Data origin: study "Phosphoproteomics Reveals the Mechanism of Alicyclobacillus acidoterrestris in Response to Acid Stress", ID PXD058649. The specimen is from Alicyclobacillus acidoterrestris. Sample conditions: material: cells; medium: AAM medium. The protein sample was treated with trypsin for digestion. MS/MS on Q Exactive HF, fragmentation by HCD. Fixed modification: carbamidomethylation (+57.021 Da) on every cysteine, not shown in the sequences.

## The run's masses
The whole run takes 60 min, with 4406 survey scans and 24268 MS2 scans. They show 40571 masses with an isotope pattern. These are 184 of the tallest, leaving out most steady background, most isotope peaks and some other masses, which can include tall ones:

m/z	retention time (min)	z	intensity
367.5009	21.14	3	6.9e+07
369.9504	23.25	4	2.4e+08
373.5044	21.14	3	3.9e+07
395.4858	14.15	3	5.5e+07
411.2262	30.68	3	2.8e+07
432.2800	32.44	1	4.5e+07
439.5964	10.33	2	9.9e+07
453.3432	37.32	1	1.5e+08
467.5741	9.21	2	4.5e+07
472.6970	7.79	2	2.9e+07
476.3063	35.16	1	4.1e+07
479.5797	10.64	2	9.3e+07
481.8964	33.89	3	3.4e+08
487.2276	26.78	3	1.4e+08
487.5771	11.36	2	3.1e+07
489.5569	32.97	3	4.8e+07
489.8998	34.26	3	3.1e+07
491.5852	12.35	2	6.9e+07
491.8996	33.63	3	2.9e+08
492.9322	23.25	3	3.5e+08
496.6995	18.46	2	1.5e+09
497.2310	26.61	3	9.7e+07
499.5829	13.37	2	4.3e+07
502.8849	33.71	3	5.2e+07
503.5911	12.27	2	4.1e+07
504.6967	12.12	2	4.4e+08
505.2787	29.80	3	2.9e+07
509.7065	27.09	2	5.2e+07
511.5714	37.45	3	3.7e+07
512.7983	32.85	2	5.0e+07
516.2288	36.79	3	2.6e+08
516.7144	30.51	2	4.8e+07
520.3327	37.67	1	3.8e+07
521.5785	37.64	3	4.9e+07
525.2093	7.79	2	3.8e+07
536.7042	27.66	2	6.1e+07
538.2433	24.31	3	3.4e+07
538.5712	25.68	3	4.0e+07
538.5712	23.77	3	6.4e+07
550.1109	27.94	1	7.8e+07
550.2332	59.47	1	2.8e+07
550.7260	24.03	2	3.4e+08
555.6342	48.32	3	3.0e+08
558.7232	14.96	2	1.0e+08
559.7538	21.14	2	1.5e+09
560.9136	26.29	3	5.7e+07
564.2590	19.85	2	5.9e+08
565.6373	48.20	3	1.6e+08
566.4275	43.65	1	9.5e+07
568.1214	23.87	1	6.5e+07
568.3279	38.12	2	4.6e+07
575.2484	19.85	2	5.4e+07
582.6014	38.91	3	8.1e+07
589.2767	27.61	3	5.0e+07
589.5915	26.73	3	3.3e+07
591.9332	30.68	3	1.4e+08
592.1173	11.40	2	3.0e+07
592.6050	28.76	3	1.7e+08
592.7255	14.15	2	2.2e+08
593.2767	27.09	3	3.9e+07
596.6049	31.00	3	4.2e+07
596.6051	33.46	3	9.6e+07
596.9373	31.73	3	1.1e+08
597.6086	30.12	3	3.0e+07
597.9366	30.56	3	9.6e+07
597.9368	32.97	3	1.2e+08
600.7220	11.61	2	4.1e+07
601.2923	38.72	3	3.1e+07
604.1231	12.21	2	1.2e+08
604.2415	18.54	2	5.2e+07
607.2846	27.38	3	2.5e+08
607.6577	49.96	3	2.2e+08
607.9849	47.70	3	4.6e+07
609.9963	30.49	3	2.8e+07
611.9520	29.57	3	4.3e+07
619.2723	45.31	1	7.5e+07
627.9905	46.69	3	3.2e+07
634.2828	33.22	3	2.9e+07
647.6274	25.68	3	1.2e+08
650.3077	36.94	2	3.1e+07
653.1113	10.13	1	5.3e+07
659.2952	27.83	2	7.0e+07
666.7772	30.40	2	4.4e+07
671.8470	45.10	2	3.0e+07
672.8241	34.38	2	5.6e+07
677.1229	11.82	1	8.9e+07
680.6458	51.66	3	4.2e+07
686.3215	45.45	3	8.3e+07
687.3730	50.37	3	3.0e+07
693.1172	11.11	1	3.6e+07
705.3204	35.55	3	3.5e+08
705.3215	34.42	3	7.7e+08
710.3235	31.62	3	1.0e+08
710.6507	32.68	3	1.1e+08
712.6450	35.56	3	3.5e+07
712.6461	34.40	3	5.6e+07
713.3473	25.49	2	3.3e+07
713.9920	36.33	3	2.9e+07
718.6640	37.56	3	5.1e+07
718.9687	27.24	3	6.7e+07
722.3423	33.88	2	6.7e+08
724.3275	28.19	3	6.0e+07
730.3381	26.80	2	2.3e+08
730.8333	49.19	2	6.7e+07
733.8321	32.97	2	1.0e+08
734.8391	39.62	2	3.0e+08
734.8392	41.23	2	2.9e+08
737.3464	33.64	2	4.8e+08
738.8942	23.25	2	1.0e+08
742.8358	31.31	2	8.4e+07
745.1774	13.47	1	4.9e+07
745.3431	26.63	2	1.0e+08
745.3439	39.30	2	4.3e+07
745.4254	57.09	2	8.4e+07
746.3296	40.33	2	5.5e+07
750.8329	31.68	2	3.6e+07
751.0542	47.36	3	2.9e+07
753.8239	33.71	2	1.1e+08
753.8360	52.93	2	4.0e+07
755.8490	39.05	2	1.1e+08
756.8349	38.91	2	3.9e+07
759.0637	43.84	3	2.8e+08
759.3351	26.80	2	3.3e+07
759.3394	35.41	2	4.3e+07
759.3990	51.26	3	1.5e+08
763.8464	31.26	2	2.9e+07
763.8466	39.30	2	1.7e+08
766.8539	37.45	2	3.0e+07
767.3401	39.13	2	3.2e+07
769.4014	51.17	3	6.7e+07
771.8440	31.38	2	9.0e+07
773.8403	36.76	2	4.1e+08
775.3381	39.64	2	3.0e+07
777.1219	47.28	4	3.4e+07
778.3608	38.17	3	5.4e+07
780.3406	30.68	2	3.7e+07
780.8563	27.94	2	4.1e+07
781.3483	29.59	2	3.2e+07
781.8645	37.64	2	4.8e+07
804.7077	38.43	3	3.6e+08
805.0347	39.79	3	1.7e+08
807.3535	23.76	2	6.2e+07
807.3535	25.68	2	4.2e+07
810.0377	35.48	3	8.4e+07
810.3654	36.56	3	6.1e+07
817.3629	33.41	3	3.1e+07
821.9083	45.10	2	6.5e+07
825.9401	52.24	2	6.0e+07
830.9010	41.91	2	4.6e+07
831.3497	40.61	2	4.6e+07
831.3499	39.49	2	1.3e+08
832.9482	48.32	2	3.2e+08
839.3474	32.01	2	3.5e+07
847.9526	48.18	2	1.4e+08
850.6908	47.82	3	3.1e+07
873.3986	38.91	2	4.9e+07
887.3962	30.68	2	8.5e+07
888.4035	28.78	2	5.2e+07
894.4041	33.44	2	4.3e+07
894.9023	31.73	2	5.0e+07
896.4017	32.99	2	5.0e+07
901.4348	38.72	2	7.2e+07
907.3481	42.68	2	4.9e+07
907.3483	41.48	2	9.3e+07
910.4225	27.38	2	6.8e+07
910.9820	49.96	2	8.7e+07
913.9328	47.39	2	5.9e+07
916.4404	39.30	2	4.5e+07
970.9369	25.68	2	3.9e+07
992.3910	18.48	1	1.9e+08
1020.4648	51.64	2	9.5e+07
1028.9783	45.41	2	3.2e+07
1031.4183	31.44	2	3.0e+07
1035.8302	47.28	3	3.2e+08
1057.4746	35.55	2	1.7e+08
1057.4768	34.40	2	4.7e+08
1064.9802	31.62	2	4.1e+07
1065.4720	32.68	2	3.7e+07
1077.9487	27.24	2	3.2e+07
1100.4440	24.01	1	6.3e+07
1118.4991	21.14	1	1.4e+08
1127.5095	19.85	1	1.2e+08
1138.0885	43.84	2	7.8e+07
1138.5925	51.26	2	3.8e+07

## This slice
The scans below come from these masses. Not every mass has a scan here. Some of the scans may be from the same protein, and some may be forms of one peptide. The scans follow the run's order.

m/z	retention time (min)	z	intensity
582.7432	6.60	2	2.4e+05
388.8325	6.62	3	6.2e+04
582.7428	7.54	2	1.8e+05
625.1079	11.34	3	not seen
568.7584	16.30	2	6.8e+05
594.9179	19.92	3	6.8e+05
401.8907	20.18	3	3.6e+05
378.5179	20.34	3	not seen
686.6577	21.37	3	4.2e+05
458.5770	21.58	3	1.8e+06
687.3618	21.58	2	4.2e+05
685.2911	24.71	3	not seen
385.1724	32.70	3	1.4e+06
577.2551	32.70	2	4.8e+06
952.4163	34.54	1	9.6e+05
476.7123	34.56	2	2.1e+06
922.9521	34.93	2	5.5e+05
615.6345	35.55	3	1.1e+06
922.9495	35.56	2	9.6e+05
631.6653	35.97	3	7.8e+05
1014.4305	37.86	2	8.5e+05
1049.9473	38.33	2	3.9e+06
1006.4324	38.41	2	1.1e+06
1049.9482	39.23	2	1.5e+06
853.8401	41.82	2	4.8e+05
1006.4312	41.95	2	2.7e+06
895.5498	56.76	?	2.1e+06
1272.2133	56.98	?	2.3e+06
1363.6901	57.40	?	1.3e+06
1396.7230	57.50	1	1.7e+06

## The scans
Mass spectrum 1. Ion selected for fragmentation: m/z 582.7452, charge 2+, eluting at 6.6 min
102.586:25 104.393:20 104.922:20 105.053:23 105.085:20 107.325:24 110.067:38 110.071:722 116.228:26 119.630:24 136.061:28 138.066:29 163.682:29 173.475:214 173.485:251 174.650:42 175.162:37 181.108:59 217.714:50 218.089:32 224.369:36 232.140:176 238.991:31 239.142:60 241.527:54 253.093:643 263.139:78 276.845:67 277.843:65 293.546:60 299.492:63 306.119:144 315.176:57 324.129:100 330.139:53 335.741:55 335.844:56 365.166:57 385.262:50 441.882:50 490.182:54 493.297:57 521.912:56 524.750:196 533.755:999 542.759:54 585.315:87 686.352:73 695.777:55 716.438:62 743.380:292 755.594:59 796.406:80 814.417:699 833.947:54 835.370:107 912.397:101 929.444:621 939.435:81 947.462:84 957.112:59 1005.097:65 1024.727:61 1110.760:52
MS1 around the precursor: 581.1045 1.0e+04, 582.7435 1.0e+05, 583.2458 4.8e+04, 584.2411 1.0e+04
Putative peptide: HDAGTAQAT(+79.97)GR
Confidence: 0.95
Source protein: Uncharacterized protein (K1I37_10870, T0BEJ3)
Peak assignments:
imm(H): 110.071
y2: 232.140
b2: 253.093
b3-18: 306.119
y3-98: 315.176
b3: 324.129
p-98^2: 533.755
y6-98: 585.315
y7-98: 686.352
y8-98: 743.380
y9-98: 814.417
b9-98: 835.370
y9: 912.397
y10-98: 929.444

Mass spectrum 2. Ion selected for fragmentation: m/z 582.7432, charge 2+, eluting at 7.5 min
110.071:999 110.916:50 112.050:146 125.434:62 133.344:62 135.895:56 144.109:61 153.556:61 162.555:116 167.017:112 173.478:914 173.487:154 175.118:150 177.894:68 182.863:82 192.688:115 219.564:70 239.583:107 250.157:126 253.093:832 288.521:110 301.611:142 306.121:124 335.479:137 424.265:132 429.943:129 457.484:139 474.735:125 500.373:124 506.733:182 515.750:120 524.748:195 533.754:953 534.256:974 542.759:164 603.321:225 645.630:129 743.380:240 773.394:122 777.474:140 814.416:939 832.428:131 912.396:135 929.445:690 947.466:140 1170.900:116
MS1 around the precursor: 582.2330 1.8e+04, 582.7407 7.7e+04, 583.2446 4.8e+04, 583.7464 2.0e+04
Putative peptide: HDAGT(+79.97)AQATGR
Confidence: 0.95
Source protein: Uncharacterized protein (K1I37_10870, T0BEJ3)
Peak assignments:
imm(H): 110.071
y1: 175.118
b2: 253.093
b3-18: 306.121
p-98^2: 533.754
p-98^2 M+1: 534.256
y6: 603.321
y8-98: 743.380
y9-98: 814.416
y9: 912.396
y10-98: 929.445

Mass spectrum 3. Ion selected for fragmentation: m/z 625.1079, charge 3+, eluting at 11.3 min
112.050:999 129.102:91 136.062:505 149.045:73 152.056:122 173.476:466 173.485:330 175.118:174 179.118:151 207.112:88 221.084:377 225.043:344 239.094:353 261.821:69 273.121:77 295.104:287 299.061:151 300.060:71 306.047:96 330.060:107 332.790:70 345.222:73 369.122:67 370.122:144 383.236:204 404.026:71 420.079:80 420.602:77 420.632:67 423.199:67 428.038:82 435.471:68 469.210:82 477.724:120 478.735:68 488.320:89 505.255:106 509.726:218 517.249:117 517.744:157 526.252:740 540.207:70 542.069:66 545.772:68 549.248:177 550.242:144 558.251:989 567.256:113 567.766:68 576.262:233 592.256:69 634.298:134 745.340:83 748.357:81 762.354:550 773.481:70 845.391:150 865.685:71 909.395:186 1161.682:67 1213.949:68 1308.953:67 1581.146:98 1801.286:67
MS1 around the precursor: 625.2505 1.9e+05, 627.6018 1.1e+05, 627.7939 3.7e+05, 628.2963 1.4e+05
Putative peptide: no peptide assigned

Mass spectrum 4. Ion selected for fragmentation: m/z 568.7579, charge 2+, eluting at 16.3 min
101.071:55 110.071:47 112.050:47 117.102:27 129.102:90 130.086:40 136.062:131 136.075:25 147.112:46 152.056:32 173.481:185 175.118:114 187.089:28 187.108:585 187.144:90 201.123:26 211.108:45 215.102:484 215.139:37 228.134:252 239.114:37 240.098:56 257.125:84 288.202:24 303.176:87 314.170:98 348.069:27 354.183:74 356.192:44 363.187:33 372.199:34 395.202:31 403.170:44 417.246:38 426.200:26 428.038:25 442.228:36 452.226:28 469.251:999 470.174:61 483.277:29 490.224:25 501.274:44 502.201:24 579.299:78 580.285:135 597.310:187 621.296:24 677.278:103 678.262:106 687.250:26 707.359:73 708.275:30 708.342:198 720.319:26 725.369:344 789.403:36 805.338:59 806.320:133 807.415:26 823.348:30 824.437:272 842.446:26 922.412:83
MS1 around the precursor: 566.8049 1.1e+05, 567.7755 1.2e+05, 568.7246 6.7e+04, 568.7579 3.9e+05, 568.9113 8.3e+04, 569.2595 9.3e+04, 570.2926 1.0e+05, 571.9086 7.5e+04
Putative peptide: DVVQQPS(+79.97)QR
Confidence: 0.99
Source protein: Uncharacterized protein (K1I37_10870, T0BEJ3)
Peak assignments:
imm(Q): 101.071
y1: 175.118
a2: 187.108
b2: 215.102
internal-VQ: 228.134
internal-QQ: 257.125
y2: 303.176
b3: 314.170
internal-VQQ: 356.192
y6-98^2: 363.187
y3-98: 372.199
y6-18^2: 403.170
b4: 442.228
y4-98: 469.251
y3: 470.174
y5-98: 597.310
y5-18: 677.278
y5-17: 678.262
y6-98: 725.369
y6-18: 805.338
y6-17: 806.320
y6: 823.348
y7-98: 824.437
y7: 922.412

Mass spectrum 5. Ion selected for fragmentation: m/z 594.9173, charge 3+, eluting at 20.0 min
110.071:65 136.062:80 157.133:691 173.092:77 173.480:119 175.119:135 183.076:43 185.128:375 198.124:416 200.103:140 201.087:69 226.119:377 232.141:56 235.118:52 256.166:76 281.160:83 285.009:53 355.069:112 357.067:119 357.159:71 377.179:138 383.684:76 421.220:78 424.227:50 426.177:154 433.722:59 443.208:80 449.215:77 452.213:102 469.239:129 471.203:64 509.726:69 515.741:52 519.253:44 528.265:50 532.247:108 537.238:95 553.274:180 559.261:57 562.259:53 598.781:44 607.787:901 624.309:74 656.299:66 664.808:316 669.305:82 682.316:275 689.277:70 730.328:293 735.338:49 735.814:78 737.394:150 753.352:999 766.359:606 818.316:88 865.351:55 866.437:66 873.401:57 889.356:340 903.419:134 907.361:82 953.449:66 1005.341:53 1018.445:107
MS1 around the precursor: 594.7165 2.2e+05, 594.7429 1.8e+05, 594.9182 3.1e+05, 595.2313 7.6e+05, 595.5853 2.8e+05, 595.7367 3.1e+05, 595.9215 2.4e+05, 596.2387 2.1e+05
Putative peptide: GS(+79.97)VMNPVDHPHGGGEGR
Confidence: 0.99
Source protein: Large ribosomal subunit protein uL2 (rplB, T0BZT5)
Peak assignments:
imm(H): 110.071
y1: 175.119
b3-98: 226.119
y2: 232.141
b4-98: 357.159
y8^2: 383.684
y9-18^2: 443.208
internal-PVDH: 449.215
y9^2: 452.213
b5-98: 471.203
y10^2: 509.726
y6: 532.247
y11^2: 559.261
p-98^3: 562.259
y12-18^2: 598.781
y12^2: 607.787
y13-17^2: 656.299
y13^2: 664.808
y7: 669.305
y14^2: 730.328
y8: 766.359
y9: 903.419
y10: 1018.445

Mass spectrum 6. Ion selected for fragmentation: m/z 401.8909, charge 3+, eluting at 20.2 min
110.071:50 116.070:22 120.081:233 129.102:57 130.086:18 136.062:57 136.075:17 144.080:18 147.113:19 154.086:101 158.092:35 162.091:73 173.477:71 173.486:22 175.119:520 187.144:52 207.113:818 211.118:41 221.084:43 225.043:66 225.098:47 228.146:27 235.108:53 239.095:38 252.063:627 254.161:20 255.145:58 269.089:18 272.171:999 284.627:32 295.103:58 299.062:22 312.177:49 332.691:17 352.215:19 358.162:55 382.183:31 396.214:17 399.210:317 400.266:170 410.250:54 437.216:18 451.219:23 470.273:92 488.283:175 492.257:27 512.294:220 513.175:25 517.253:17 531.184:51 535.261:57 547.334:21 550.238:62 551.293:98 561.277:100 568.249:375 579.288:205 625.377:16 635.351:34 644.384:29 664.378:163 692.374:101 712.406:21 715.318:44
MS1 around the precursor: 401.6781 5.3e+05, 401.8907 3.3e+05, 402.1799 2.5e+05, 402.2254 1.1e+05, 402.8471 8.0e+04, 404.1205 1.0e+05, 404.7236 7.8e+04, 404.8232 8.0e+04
Putative peptide: ARYTSIISHR
Confidence: 0.99
Source protein: Enolase (eno, T0D603)
Peak assignments:
imm(H): 110.071
imm(Y): 136.075
y1-17: 158.092
y1: 175.119
b2-17: 211.118
b2: 228.146
y2: 312.177
y3-17: 382.183
p-17^3: 396.214
y3: 399.210
b4: 492.257
y4: 512.294
a5: 551.293
b5-18: 561.277
b5: 579.288
y5: 625.377
a6: 664.378
b6: 692.374
y6: 712.406

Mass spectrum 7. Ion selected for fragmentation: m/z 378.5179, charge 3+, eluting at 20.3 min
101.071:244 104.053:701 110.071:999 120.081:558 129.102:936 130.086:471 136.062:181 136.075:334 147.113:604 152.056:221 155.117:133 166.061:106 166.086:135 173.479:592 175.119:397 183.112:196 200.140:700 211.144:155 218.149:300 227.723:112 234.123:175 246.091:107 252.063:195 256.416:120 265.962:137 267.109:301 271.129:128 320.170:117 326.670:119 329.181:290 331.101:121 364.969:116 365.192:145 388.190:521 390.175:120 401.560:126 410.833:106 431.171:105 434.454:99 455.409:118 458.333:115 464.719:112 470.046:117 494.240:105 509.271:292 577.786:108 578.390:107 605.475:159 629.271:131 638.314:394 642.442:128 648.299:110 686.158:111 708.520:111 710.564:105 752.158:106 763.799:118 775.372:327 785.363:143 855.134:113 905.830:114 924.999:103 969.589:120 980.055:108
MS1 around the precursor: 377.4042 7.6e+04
Putative peptide: MNIHEYQAK
Confidence: 0.95
Source protein: Succinate--CoA ligase [ADP-forming] subunit beta (sucC, T0D9A2)
Peak assignments:
imm(Q): 101.071
imm(M): 104.053
imm(H): 110.071
y1-18: 129.102
y1-17: 130.086
imm(Y): 136.075
y1: 147.113
y2-18: 200.140
y2: 218.149
b2: 246.091
y3-17: 329.181
internal-NIH: 365.192
y6^2: 388.190
y4: 509.271
y5: 638.314
y6: 775.372

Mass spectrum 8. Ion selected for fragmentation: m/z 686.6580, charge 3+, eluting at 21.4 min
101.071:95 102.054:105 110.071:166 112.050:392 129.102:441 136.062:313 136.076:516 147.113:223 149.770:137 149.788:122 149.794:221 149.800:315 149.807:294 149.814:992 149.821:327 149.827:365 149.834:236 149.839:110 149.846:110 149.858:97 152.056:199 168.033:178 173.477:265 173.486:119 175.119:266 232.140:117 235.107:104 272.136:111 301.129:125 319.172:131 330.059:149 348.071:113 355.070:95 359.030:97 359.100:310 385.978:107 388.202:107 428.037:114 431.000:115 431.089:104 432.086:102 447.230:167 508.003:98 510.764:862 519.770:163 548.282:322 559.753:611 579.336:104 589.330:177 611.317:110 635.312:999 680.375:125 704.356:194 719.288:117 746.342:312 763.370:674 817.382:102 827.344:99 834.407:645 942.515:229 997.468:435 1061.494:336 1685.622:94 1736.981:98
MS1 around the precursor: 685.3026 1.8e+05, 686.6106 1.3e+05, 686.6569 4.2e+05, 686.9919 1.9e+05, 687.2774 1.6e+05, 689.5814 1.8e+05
Putative peptide: MKQITSNEEYAQSTQSGR
Confidence: 0.98
Source protein: Thioredoxin (K1I37_07090, T0BS27)
Peak assignments:
imm(Q): 101.071
imm(E): 102.054
imm(Y): 136.076
y1: 175.119
y2: 232.140
y3: 319.172
b3: 388.202
y4: 447.230
y5: 548.282
y6: 635.312
y7-17: 746.342
y7: 763.370
y8-17: 817.382
y8: 834.407
y9: 997.468
b9: 1061.494

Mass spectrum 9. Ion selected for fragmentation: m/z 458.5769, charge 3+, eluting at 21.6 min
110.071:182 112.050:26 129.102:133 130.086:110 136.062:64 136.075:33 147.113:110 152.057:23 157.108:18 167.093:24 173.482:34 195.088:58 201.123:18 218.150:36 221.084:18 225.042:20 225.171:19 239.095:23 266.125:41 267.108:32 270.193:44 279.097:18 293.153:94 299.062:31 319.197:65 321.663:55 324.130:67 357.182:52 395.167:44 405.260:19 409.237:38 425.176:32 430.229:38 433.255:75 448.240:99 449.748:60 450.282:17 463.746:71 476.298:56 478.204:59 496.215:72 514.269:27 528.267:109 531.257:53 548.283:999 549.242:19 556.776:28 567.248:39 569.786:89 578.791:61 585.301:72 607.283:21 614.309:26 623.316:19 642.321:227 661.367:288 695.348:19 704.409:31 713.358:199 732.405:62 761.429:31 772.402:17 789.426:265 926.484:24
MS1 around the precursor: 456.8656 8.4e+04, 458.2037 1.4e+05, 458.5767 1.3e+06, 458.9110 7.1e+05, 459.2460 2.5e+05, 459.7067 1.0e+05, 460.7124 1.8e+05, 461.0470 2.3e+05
Putative peptide: RLYDIAGHETAK
Confidence: 0.99
Source protein: GntR family transcriptional regulator (K1I37_05695, T0D7N3)
Peak assignments:
imm(H): 110.071
y1-18: 129.102
y1-17: 130.086
imm(Y): 136.075
y1: 147.113
internal-GH-28: 167.093
internal-GH: 195.088
y2-17: 201.123
y2: 218.150
internal-AGH: 266.125
internal-HE: 267.108
b2: 270.193
internal-YD: 279.097
y5^2: 293.153
y3: 319.197
y6^2: 321.663
internal-GHE: 324.130
y7^2: 357.182
internal-AGHE: 395.167
a3: 405.260
internal-GHET: 425.176
y4-18: 430.229
b3: 433.255
y4: 448.240
b8^2: 463.746
b9^2: 528.267
b4-17: 531.257
b4: 548.283
b10-18^2: 569.786
b10^2: 578.791
y5: 585.301
b11^2: 614.309
y6: 642.321
b5: 661.367
y7-18: 695.348
a6: 704.409
y7: 713.358
b6: 732.405
a7: 761.429
b7-17: 772.402
b7: 789.426
b8: 926.484

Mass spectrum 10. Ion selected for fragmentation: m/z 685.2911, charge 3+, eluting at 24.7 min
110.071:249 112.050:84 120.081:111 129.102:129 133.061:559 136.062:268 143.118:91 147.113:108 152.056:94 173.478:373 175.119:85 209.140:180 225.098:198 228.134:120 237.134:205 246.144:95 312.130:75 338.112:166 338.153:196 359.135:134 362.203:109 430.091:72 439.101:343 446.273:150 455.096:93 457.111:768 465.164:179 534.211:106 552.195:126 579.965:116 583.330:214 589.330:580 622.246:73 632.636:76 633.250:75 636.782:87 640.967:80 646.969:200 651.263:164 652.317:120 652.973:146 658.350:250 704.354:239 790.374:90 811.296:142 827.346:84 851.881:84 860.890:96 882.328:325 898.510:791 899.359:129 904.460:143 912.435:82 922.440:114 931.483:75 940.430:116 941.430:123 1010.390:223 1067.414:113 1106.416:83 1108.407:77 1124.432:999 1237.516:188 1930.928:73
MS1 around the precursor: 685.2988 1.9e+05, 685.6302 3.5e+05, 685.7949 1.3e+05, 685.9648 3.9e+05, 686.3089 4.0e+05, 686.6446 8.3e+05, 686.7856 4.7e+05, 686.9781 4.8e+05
Putative peptide: no peptide assigned

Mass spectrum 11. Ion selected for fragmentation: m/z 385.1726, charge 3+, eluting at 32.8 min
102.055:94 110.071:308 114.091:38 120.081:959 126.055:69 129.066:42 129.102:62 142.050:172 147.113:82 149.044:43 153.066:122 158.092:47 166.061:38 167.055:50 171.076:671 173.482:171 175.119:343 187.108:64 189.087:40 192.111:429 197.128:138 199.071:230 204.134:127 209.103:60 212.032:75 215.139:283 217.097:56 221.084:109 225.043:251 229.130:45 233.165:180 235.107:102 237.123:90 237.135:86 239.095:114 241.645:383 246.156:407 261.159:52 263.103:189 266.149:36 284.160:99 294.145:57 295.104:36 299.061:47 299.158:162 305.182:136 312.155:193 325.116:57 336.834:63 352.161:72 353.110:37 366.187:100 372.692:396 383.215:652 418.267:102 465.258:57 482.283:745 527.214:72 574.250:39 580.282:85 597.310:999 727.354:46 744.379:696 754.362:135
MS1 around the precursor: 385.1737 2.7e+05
Putative peptide: S(+79.97)EIFDVHAR
Confidence: 0.99
Source protein: Enolase (eno, T0D603)
Peak assignments:
imm(E): 102.055
imm(H): 110.071
imm(F): 120.081
y1-17: 158.092
y1: 175.119
y3^2: 192.111
b2-98: 199.071
internal-HA: 209.103
y2-17: 229.130
internal-IF-28: 233.165
internal-FD-28: 235.107
internal-VH: 237.135
y4^2: 241.645
y2: 246.156
internal-IF: 261.159
internal-FD: 263.103
y5^2: 299.158
b3-98: 312.155
internal-DVH: 352.161
y3-17: 366.187
y6^2: 372.692
y3: 383.215
y4-17: 465.258
y4: 482.283
b5-98: 574.250
y5-17: 580.282
y5: 597.310
y6-17: 727.354
y6: 744.379

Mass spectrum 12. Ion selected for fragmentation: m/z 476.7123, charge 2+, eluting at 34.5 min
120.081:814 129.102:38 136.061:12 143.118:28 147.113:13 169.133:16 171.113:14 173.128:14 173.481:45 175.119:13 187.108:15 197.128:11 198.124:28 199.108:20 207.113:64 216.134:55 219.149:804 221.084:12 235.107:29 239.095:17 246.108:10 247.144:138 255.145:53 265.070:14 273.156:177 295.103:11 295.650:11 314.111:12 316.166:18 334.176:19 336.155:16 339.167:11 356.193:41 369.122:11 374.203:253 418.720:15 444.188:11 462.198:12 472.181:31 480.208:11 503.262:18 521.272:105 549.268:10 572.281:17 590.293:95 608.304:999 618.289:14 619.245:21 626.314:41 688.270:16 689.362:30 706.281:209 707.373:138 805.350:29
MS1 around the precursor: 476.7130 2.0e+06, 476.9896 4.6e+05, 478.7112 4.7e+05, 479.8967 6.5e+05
Putative peptide: FVSFTGS(+79.97)K
Confidence: 0.99
Source protein: L-glutamate gamma-semialdehyde dehydrogenase (pruA, A0A9E7D1D8)
Peak assignments:
imm(F): 120.081
y1-18: 129.102
y1: 147.113
internal-VS: 187.108
internal-SF-28: 207.113
y2-98: 216.134
a2: 219.149
internal-SF: 235.107
b2: 247.144
y3-98: 273.156
y2: 314.111
b3-18: 316.166
b3: 334.176
internal-SFT: 336.155
y4-98: 374.203
y4: 472.181
y5-98: 521.272
y6-98: 608.304
y5: 619.245
y6-18: 688.270
y6: 706.281
y7-98: 707.373
y7: 805.350

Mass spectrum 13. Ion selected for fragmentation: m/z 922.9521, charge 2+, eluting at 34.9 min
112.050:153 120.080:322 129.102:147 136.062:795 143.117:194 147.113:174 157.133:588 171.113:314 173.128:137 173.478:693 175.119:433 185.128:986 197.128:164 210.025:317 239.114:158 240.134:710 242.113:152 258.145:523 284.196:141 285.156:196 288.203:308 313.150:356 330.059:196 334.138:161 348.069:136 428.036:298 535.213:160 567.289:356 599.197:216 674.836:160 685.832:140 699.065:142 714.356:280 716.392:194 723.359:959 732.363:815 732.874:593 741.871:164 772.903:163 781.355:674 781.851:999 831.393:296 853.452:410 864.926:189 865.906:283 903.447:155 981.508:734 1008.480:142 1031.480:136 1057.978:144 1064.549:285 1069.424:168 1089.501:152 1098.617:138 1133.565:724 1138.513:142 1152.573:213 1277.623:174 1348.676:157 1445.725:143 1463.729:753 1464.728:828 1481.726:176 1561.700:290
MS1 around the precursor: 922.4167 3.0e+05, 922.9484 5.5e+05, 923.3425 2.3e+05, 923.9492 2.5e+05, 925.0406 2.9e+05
Putative peptide: AIVPSGAST(+79.97)GAHEAVELR
Confidence: 0.75
Alternatives: AIVPSGAS(+79.97)TGAHEAVELR, probability 0.10
Source protein: Enolase (eno, T0D603)
Peak assignments (first sequence):
a2: 157.133
y1: 175.119
b2: 185.128
internal-PSG: 242.113
b3: 284.196
y2: 288.203
internal-PSGA: 313.150
y6: 716.392
y15-98^2: 732.363
y15^2: 781.355
y15^2 M+1: 781.851
y7: 853.452
y9: 981.508
y10-98: 1064.549
y15-98: 1463.729
y15-98 M+1: 1464.728
y15: 1561.700

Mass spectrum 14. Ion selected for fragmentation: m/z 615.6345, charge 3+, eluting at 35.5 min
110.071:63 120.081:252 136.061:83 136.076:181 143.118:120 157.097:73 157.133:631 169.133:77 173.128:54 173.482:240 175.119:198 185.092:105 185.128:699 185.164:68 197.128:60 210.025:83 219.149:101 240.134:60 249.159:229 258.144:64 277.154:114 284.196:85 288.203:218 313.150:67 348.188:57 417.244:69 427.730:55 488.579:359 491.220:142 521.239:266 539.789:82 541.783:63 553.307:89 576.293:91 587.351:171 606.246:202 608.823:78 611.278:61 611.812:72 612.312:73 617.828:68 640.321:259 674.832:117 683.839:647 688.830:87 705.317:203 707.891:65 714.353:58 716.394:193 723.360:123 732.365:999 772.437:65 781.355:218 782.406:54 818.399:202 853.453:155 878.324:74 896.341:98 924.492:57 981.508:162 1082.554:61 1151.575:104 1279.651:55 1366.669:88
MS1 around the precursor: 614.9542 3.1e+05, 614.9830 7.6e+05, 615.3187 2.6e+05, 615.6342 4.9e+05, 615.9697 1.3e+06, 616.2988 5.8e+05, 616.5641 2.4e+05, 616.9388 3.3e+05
Putative peptide: AIVPSGAS(+79.97)TGAHEAVELR
Confidence: 0.98
Source protein: Enolase (eno, T0D603)
Peak assignments:
imm(H): 110.071
internal-PS-28: 157.097
a2: 157.133
internal-VP-28: 169.133
y1: 175.119
internal-PS: 185.092
b2: 185.128
internal-VP: 197.128
b3: 284.196
y2: 288.203
internal-PSGA: 313.150
y3: 417.244
y15^3: 521.239
y10^2: 541.783
y11-98^2: 576.293
y5: 587.351
y12-98^2: 611.812
y12-98^2 M+1: 612.312
y13-98^2: 640.321
y14-98^2: 683.839
y6: 716.394
y15-98^2: 732.365
y15^2: 781.355
y7: 853.453
y8: 924.492
y9: 981.508
y10: 1082.554
y11-98: 1151.575
y14-98: 1366.669

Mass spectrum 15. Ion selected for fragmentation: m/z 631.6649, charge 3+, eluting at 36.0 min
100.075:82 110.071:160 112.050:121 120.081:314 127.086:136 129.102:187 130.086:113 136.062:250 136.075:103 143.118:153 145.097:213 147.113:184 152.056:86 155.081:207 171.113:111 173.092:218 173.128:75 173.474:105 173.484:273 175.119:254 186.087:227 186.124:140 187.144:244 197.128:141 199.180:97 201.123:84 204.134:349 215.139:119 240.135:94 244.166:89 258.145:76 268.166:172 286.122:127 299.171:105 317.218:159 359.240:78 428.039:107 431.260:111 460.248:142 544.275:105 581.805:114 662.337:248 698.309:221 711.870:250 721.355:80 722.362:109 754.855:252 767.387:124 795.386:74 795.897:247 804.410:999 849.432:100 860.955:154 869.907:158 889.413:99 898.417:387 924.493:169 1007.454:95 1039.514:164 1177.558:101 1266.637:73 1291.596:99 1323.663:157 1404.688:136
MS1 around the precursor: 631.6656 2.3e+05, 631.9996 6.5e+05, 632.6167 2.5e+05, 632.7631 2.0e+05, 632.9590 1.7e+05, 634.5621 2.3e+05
Putative peptide: ATIGQVGNLDHENINIGK
Confidence: 0.99
Source protein: Large ribosomal subunit protein uL2 (rplB, T0BZT5)
Peak assignments:
imm(H): 110.071
y1-18: 129.102
y1-17: 130.086
internal-IG-28: 143.118
a2: 145.097
y1: 147.113
b2-18: 155.081
internal-IG: 171.113
b2: 173.092
internal-GQ: 186.087
y2-18: 186.124
internal-TI-28: 187.144
internal-TI-18: 197.128
y2: 204.134
internal-TI: 215.139
b3-18: 268.166
internal-IGQ: 299.171
y3: 317.218
y4: 431.260
y12^2: 662.337
y13^2: 711.870
y14-17^2: 767.387
y15-17^2: 795.897
y15^2: 804.410
y16^2: 860.955
y8: 924.493
y9: 1039.514
y11: 1266.637
y12: 1323.663

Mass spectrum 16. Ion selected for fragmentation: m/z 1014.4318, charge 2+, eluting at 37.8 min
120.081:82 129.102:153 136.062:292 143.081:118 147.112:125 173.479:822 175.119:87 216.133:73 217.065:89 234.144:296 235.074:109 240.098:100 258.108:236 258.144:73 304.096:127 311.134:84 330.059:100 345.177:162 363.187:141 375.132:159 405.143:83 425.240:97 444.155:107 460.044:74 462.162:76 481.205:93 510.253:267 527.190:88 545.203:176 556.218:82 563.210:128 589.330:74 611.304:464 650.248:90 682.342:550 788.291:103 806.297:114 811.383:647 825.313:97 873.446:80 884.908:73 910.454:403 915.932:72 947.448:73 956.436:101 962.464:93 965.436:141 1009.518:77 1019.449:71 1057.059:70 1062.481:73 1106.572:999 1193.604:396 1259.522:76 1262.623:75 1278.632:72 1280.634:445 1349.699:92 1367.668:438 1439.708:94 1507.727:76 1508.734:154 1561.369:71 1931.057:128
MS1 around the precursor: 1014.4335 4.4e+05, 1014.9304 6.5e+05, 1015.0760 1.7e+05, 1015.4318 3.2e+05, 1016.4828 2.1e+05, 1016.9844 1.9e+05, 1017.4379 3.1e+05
Putative peptide: TSSM(+15.99)S(+79.97)ASSSPVVEATFESK
Confidence: 0.40
Alternatives: TSS(+79.97)M(+15.99)SASSSPVVEATFESK, probability 0.35; TS(+79.97)SM(+15.99)SASSSPVVEATFESK, probability 0.20; T(+79.97)SSM(+15.99)SASSSPVVEATFESK, probability 0.05
Source protein: Uncharacterized protein (K1I37_10870, T0BEJ3)
Peak assignments (first sequence):
imm(F): 120.081
y1-18: 129.102
y1: 147.112
y2-18: 216.133
internal-SM(+15.99)-18: 217.065
y2: 234.144
internal-SM(+15.99): 235.074
b3-18: 258.108
y3-18: 345.177
y3: 363.187
b4-18: 405.143
internal-PVVE: 425.240
y4: 510.253
b6-98: 563.210
y5: 611.304
b7-98: 650.248
y6: 682.342
y7: 811.383
y8: 910.454
p-98^2: 965.436
y9: 1009.518
y10: 1106.572
y11: 1193.604
y12-18: 1262.623
y12: 1280.634
y13: 1367.668
y15-98: 1507.727

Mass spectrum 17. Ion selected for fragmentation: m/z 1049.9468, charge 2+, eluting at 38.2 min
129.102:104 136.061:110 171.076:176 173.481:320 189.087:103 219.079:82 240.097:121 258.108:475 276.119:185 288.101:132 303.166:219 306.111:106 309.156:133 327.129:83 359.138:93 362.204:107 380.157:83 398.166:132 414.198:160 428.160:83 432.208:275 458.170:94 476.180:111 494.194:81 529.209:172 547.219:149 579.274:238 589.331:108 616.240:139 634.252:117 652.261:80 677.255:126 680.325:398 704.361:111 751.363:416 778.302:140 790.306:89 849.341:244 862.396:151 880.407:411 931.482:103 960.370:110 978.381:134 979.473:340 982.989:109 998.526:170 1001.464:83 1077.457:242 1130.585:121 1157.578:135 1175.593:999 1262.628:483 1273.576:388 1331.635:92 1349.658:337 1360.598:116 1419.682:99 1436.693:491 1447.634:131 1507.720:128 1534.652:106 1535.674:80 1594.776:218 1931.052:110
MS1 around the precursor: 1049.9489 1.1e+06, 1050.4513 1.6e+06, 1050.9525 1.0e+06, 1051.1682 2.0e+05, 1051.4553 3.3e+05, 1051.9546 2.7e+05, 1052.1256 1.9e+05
Putative peptide: TSSMSASSSPVVEATFESKS(+79.97)
Confidence: 0.65
Alternatives: TSSMSASSSPVVEATFES(+79.97)KS, probability 0.30
Source protein: Uncharacterized protein (K1I37_10870, T0BEJ3)
Peak assignments (first sequence):
b2-18: 171.076
b2: 189.087
internal-SM: 219.079
b3-18: 258.108
b3: 276.119
internal-SSM-18: 288.101
y3-98: 303.166
internal-SSM: 306.111
y4-98: 432.208
b5-18: 476.180
b5: 494.194
b6-18: 547.219
y5-98: 579.274
b7-18: 634.252
b7: 652.261
y5: 677.255
y6-98: 680.325
y7-98: 751.363
y6: 778.302
y7: 849.341
y8-98: 880.407
y8-18: 960.370
y8: 978.381
y9-98: 979.473
y9: 1077.457
y11-98: 1175.593
y12-98: 1262.628
y11: 1273.576
y13-98: 1349.658
y12: 1360.598
y14-98: 1436.693
y13: 1447.634
y15-98: 1507.720
y14: 1534.652

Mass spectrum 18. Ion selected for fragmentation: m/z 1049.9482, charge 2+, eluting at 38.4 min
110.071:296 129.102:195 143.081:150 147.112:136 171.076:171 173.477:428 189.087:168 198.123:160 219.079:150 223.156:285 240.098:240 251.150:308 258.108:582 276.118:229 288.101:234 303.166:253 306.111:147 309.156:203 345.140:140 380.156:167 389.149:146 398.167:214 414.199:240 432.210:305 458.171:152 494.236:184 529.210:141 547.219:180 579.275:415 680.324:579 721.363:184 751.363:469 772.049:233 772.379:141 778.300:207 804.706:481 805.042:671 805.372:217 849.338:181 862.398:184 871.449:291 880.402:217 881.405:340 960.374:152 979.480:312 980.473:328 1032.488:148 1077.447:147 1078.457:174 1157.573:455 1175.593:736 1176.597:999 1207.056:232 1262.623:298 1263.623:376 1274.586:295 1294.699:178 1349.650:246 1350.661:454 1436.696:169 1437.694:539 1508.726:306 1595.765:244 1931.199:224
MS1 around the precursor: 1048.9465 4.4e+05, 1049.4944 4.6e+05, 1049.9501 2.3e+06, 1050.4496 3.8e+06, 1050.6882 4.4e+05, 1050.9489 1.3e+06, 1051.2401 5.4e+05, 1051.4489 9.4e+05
Putative peptide: TSSMSASSSPVVEATFESKS(+79.97)
Confidence: 0.75
Alternatives: TSSMSASSSPVVEATFES(+79.97)KS, probability 0.20
Source protein: Uncharacterized protein (K1I37_10870, T0BEJ3)
Peak assignments (first sequence):
b2-18: 171.076
b2: 189.087
b3-18: 258.108
b3: 276.118
internal-SSM-18: 288.101
y3-98: 303.166
internal-SSM: 306.111
b4-18: 389.149
y4-98: 432.210
b6-18: 547.219
y5-98: 579.275
y6-98: 680.324
y7-98: 751.363
y6: 778.300
y7: 849.338
y8-98: 880.402
y8-18: 960.374
y9-98: 979.480
y9: 1077.447
y9 M+1: 1078.457
y11-98: 1175.593
y11-98 M+1: 1176.597
y12-98: 1262.623
y12-98 M+1: 1263.623
y13-98: 1349.650
y14-98: 1436.696

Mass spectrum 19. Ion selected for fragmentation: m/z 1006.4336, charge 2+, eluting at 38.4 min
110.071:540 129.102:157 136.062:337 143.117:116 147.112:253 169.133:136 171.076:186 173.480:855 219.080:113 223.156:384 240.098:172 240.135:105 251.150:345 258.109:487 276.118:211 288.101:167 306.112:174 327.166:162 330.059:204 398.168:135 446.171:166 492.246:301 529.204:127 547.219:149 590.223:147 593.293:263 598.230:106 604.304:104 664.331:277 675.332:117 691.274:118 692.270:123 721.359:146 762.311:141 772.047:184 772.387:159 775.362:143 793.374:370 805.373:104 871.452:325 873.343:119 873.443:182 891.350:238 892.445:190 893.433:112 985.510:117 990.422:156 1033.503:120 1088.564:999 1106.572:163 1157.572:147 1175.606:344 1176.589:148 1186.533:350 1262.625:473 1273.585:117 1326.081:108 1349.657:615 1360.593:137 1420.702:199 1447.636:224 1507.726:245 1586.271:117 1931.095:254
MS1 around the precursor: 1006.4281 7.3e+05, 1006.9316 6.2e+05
Putative peptide: TSSMSASSSPVVEATFES(+79.97)K
Confidence: 0.99
Source protein: Uncharacterized protein (K1I37_10870, T0BEJ3)
Peak assignments:
y1-18: 129.102
y1: 147.112
b2-18: 171.076
internal-SM: 219.080
b3-18: 258.109
b3: 276.118
internal-SSM-18: 288.101
internal-SSM: 306.112
y4-98: 492.246
b6-18: 547.219
y4: 590.223
y5-98: 593.293
y6-98: 664.331
y13-98^2: 675.332
y5: 691.274
y6: 762.311
y7-98: 793.374
y7-18: 873.343
y7: 891.350
y8-98: 892.445
y8: 990.422
y10-98: 1088.564
y11-98: 1175.606
y10: 1186.533
y12-98: 1262.625
y11: 1273.585
y13-98: 1349.657
y12: 1360.593
y14-98: 1420.702
y13: 1447.636
y15-98: 1507.726

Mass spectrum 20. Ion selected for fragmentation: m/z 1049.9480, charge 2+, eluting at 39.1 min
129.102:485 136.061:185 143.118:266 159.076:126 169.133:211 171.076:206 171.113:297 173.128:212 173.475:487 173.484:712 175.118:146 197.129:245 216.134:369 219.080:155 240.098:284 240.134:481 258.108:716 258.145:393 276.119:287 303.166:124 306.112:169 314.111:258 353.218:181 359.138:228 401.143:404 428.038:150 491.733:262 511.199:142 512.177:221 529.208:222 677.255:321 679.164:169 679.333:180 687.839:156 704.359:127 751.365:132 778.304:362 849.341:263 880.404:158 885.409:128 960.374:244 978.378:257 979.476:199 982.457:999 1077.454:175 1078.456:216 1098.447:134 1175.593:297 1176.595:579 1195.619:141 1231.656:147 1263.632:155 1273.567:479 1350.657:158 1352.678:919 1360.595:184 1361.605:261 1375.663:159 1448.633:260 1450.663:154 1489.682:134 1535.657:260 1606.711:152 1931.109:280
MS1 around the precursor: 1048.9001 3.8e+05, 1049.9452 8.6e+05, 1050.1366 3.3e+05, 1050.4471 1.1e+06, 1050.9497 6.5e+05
Against scan 19, this peptide measures about 87.03 Da heavier. The peaks in common include scan 19's b3. Shifted by that mass: that scan's y4 to 677.255 (y5 here), y5 to 778.304 (y6 here), y6 to 849.341 (y7 here), y7 to 978.378 (y8 here), y8 to 1077.454 (y9 here).
Putative peptide: TSSMSASSSPVVEATFESKS(+79.97)
Confidence: 0.98
Source protein: Uncharacterized protein (K1I37_10870, T0BEJ3)
Peak assignments:
b2-18: 171.076
y2-98: 216.134
b3-18: 258.108
b3: 276.119
y3-98: 303.166
internal-SSM: 306.112
y2: 314.111
y3: 401.143
y4-18: 512.177
y5: 677.255
y7-98: 751.365
y6: 778.304
y7: 849.341
y8-98: 880.404
y8-18: 960.374
y8: 978.378
y9-98: 979.476
y9: 1077.454
y9 M+1: 1078.456
y11-98: 1175.593
y11: 1273.567
y12: 1360.595
y12 M+1: 1361.605

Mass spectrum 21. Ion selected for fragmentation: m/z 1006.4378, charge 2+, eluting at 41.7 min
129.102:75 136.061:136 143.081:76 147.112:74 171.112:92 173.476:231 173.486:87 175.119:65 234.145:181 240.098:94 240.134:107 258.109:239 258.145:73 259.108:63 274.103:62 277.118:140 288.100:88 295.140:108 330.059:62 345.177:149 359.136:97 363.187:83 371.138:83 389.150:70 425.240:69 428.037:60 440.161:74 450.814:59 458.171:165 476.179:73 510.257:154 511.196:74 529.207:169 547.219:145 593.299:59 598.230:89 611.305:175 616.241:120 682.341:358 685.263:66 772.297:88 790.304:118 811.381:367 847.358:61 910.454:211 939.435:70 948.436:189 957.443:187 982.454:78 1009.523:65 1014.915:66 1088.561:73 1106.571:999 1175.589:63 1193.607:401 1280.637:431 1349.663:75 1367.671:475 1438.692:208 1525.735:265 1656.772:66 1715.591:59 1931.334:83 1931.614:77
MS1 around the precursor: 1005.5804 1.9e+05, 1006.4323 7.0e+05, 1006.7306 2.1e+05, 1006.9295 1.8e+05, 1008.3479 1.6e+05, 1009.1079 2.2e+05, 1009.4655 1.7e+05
Putative peptide: TS(+79.97)SMSASSSPVVEATFESK
Confidence: 0.45
Alternatives: TSS(+79.97)MSASSSPVVEATFESK, probability 0.30; T(+79.97)SSMSASSSPVVEATFESK, probability 0.15
Source protein: Uncharacterized protein (K1I37_10870, T0BEJ3)
Peak assignments (first sequence):
y1-18: 129.102
y1: 147.112
y2: 234.145
b3-98: 258.109
internal-FE-18: 259.108
internal-FE: 277.118
y3-18: 345.177
y3: 363.187
b4-98: 389.150
internal-PVVE: 425.240
b5-98: 476.179
y4: 510.257
b6-98: 547.219
y5-18: 593.299
y5: 611.305
y6: 682.341
y7: 811.381
y8: 910.454
p-98^2: 957.443
y9: 1009.523
y10-18: 1088.561
y10: 1106.571
y11-18: 1175.589
y11: 1193.607
y12: 1280.637
y13-18: 1349.663
y13: 1367.671
y14: 1438.692
y15: 1525.735
y16: 1656.772

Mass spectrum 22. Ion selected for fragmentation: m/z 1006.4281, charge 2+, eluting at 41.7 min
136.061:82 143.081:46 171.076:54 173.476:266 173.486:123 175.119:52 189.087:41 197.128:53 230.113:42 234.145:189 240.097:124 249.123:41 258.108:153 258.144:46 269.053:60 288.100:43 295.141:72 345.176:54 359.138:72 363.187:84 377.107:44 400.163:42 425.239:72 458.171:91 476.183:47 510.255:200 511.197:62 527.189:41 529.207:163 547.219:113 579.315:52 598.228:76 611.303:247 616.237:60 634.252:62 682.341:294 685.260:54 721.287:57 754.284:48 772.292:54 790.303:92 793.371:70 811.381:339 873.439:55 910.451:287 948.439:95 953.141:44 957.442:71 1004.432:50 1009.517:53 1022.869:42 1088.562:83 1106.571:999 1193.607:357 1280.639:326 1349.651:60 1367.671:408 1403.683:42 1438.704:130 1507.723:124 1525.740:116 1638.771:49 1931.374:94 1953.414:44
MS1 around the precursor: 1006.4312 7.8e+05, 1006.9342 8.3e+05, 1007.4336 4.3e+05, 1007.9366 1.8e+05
Putative peptide: TS(+79.97)SMSASSSPVVEATFESK
Confidence: 0.40
Alternatives: TSS(+79.97)MSASSSPVVEATFESK, probability 0.35; TSSMS(+79.97)ASSSPVVEATFESK, probability 0.15; T(+79.97)SSMSASSSPVVEATFESK, probability 0.05
Source protein: Uncharacterized protein (K1I37_10870, T0BEJ3)
Peak assignments (first sequence):
b2-98: 171.076
internal-PV: 197.128
y2: 234.145
internal-TF: 249.123
b3-98: 258.108
b2: 269.053
y3-18: 345.176
y3: 363.187
internal-PVVE: 425.239
b5-98: 476.183
y4: 510.255
b6-98: 547.219
y5: 611.303
b7-98: 634.252
y6: 682.341
b8-98: 721.287
y7-18: 793.371
y7: 811.381
y8: 910.451
p-98^2: 957.442
b11-98: 1004.432
y9: 1009.517
y10-18: 1088.562
y10: 1106.571
y11: 1193.607
y12: 1280.639
y13-18: 1349.651
y13: 1367.671
y14: 1438.704
y15-18: 1507.723
y15: 1525.740
y16-18: 1638.771

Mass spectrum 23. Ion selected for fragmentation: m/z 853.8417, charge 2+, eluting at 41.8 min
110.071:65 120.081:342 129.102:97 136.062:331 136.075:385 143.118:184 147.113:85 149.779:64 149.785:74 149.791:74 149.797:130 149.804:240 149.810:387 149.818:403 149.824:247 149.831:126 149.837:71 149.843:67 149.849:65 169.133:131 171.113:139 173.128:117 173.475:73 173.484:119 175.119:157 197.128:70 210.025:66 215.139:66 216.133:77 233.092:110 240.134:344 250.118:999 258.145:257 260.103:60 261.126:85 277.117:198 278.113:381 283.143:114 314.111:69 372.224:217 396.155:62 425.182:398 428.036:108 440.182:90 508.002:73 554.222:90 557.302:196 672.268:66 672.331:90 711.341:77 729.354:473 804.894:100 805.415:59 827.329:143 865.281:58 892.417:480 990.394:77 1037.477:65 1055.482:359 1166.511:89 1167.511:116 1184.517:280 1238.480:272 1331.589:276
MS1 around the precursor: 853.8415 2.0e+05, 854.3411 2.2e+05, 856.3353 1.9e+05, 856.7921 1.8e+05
Putative peptide: NYFEYYGDGQGVS(+79.97)K
Confidence: 0.99
Source protein: 6-carboxy-5,6,7,8-tetrahydropterin synthase (K1I37_03110, T0BVT2)
Peak assignments:
imm(F): 120.081
y1-18: 129.102
imm(Y): 136.075
y1: 147.113
y2-98: 216.133
a2: 250.118
b2-18: 260.103
internal-FE: 277.117
b2: 278.113
y2: 314.111
y4-98: 372.224
y3-17: 396.155
b3: 425.182
internal-YFE: 440.182
b4: 554.222
y6-98: 557.302
y7-98: 672.331
y8-98: 729.354
y8: 827.329
y9-98: 892.417
y9: 990.394
y10-98: 1055.482
y11-98: 1184.517
y12-98: 1331.589

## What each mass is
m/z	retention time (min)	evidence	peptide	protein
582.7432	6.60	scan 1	HDAGTAQAT(+79.97)GR	Uncharacterized protein (T0BEJ3)
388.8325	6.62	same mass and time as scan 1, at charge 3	HDAGTAQAT(+79.97)GR	Uncharacterized protein (T0BEJ3)
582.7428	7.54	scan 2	HDAGT(+79.97)AQATGR	Uncharacterized protein (T0BEJ3)
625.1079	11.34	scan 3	unknown	-
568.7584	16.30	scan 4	DVVQQPS(+79.97)QR	Uncharacterized protein (T0BEJ3)
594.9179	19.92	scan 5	GS(+79.97)VMNPVDHPHGGGEGR	rplB
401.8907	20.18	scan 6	ARYTSIISHR	eno
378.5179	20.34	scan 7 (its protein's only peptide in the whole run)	MNIHEYQAK	sucC (rests on one peptide)
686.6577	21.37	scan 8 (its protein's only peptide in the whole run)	MKQITSNEEYAQSTQSGR	Thioredoxin (T0BS27) (rests on one peptide)
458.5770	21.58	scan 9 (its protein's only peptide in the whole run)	RLYDIAGHETAK	GntR family transcriptional regulator (T0D7N3) (rests on one peptide)
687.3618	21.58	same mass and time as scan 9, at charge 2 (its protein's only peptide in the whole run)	RLYDIAGHETAK	GntR family transcriptional regulator (T0D7N3) (rests on one peptide)
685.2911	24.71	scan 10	unknown	-
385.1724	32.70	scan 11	S(+79.97)EIFDVHAR	eno
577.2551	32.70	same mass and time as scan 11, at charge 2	S(+79.97)EIFDVHAR	eno
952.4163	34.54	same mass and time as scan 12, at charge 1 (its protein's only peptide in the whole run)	FVSFTGS(+79.97)K	pruA (rests on one peptide)
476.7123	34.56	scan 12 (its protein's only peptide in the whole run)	FVSFTGS(+79.97)K	pruA (rests on one peptide)
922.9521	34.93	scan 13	AIVPSGAST(+79.97)GAHEAVELR (site uncertain)	eno
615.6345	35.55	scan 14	AIVPSGAS(+79.97)TGAHEAVELR	eno
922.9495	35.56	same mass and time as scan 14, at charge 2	AIVPSGAS(+79.97)TGAHEAVELR	eno
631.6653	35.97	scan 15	ATIGQVGNLDHENINIGK	rplB
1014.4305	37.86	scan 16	TSSM(+15.99)S(+79.97)ASSSPVVEATFESK (site uncertain)	Uncharacterized protein (T0BEJ3)
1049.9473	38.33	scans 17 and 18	TSSMSASSSPVVEATFESKS(+79.97) (site uncertain)	Uncharacterized protein (T0BEJ3)
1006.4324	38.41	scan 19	TSSMSASSSPVVEATFES(+79.97)K	Uncharacterized protein (T0BEJ3)
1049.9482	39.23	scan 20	TSSMSASSSPVVEATFESKS(+79.97)	Uncharacterized protein (T0BEJ3)
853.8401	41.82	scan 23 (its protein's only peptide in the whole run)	NYFEYYGDGQGVS(+79.97)K	6-carboxy-5,6,7,8-tetrahydropterin synthase (T0BVT2) (rests on one peptide)
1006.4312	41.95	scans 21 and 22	TS(+79.97)SMSASSSPVVEATFESK (site uncertain)	Uncharacterized protein (T0BEJ3)
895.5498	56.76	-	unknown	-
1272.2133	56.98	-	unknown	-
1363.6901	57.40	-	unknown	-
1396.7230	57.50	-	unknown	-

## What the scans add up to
- Scans 1, 2, 4, 16, 17, 18, 19, 20, 21 and 22: 4 peptides of Uncharacterized protein (K1I37_10870, T0BEJ3). These scans cover residues 235-254 and 376-395 of its 395 residues.
- Scans 5 and 15: 2 peptides of Large ribosomal subunit protein uL2 (rplB, T0BZT5). These scans cover residues 190-207 and 222-238 of its 276 residues.
- Scans 6, 11, 13 and 14: 3 peptides of Enolase (eno, T0D603). These scans cover residues 2-10, 35-52 and 357-366 of its 426 residues.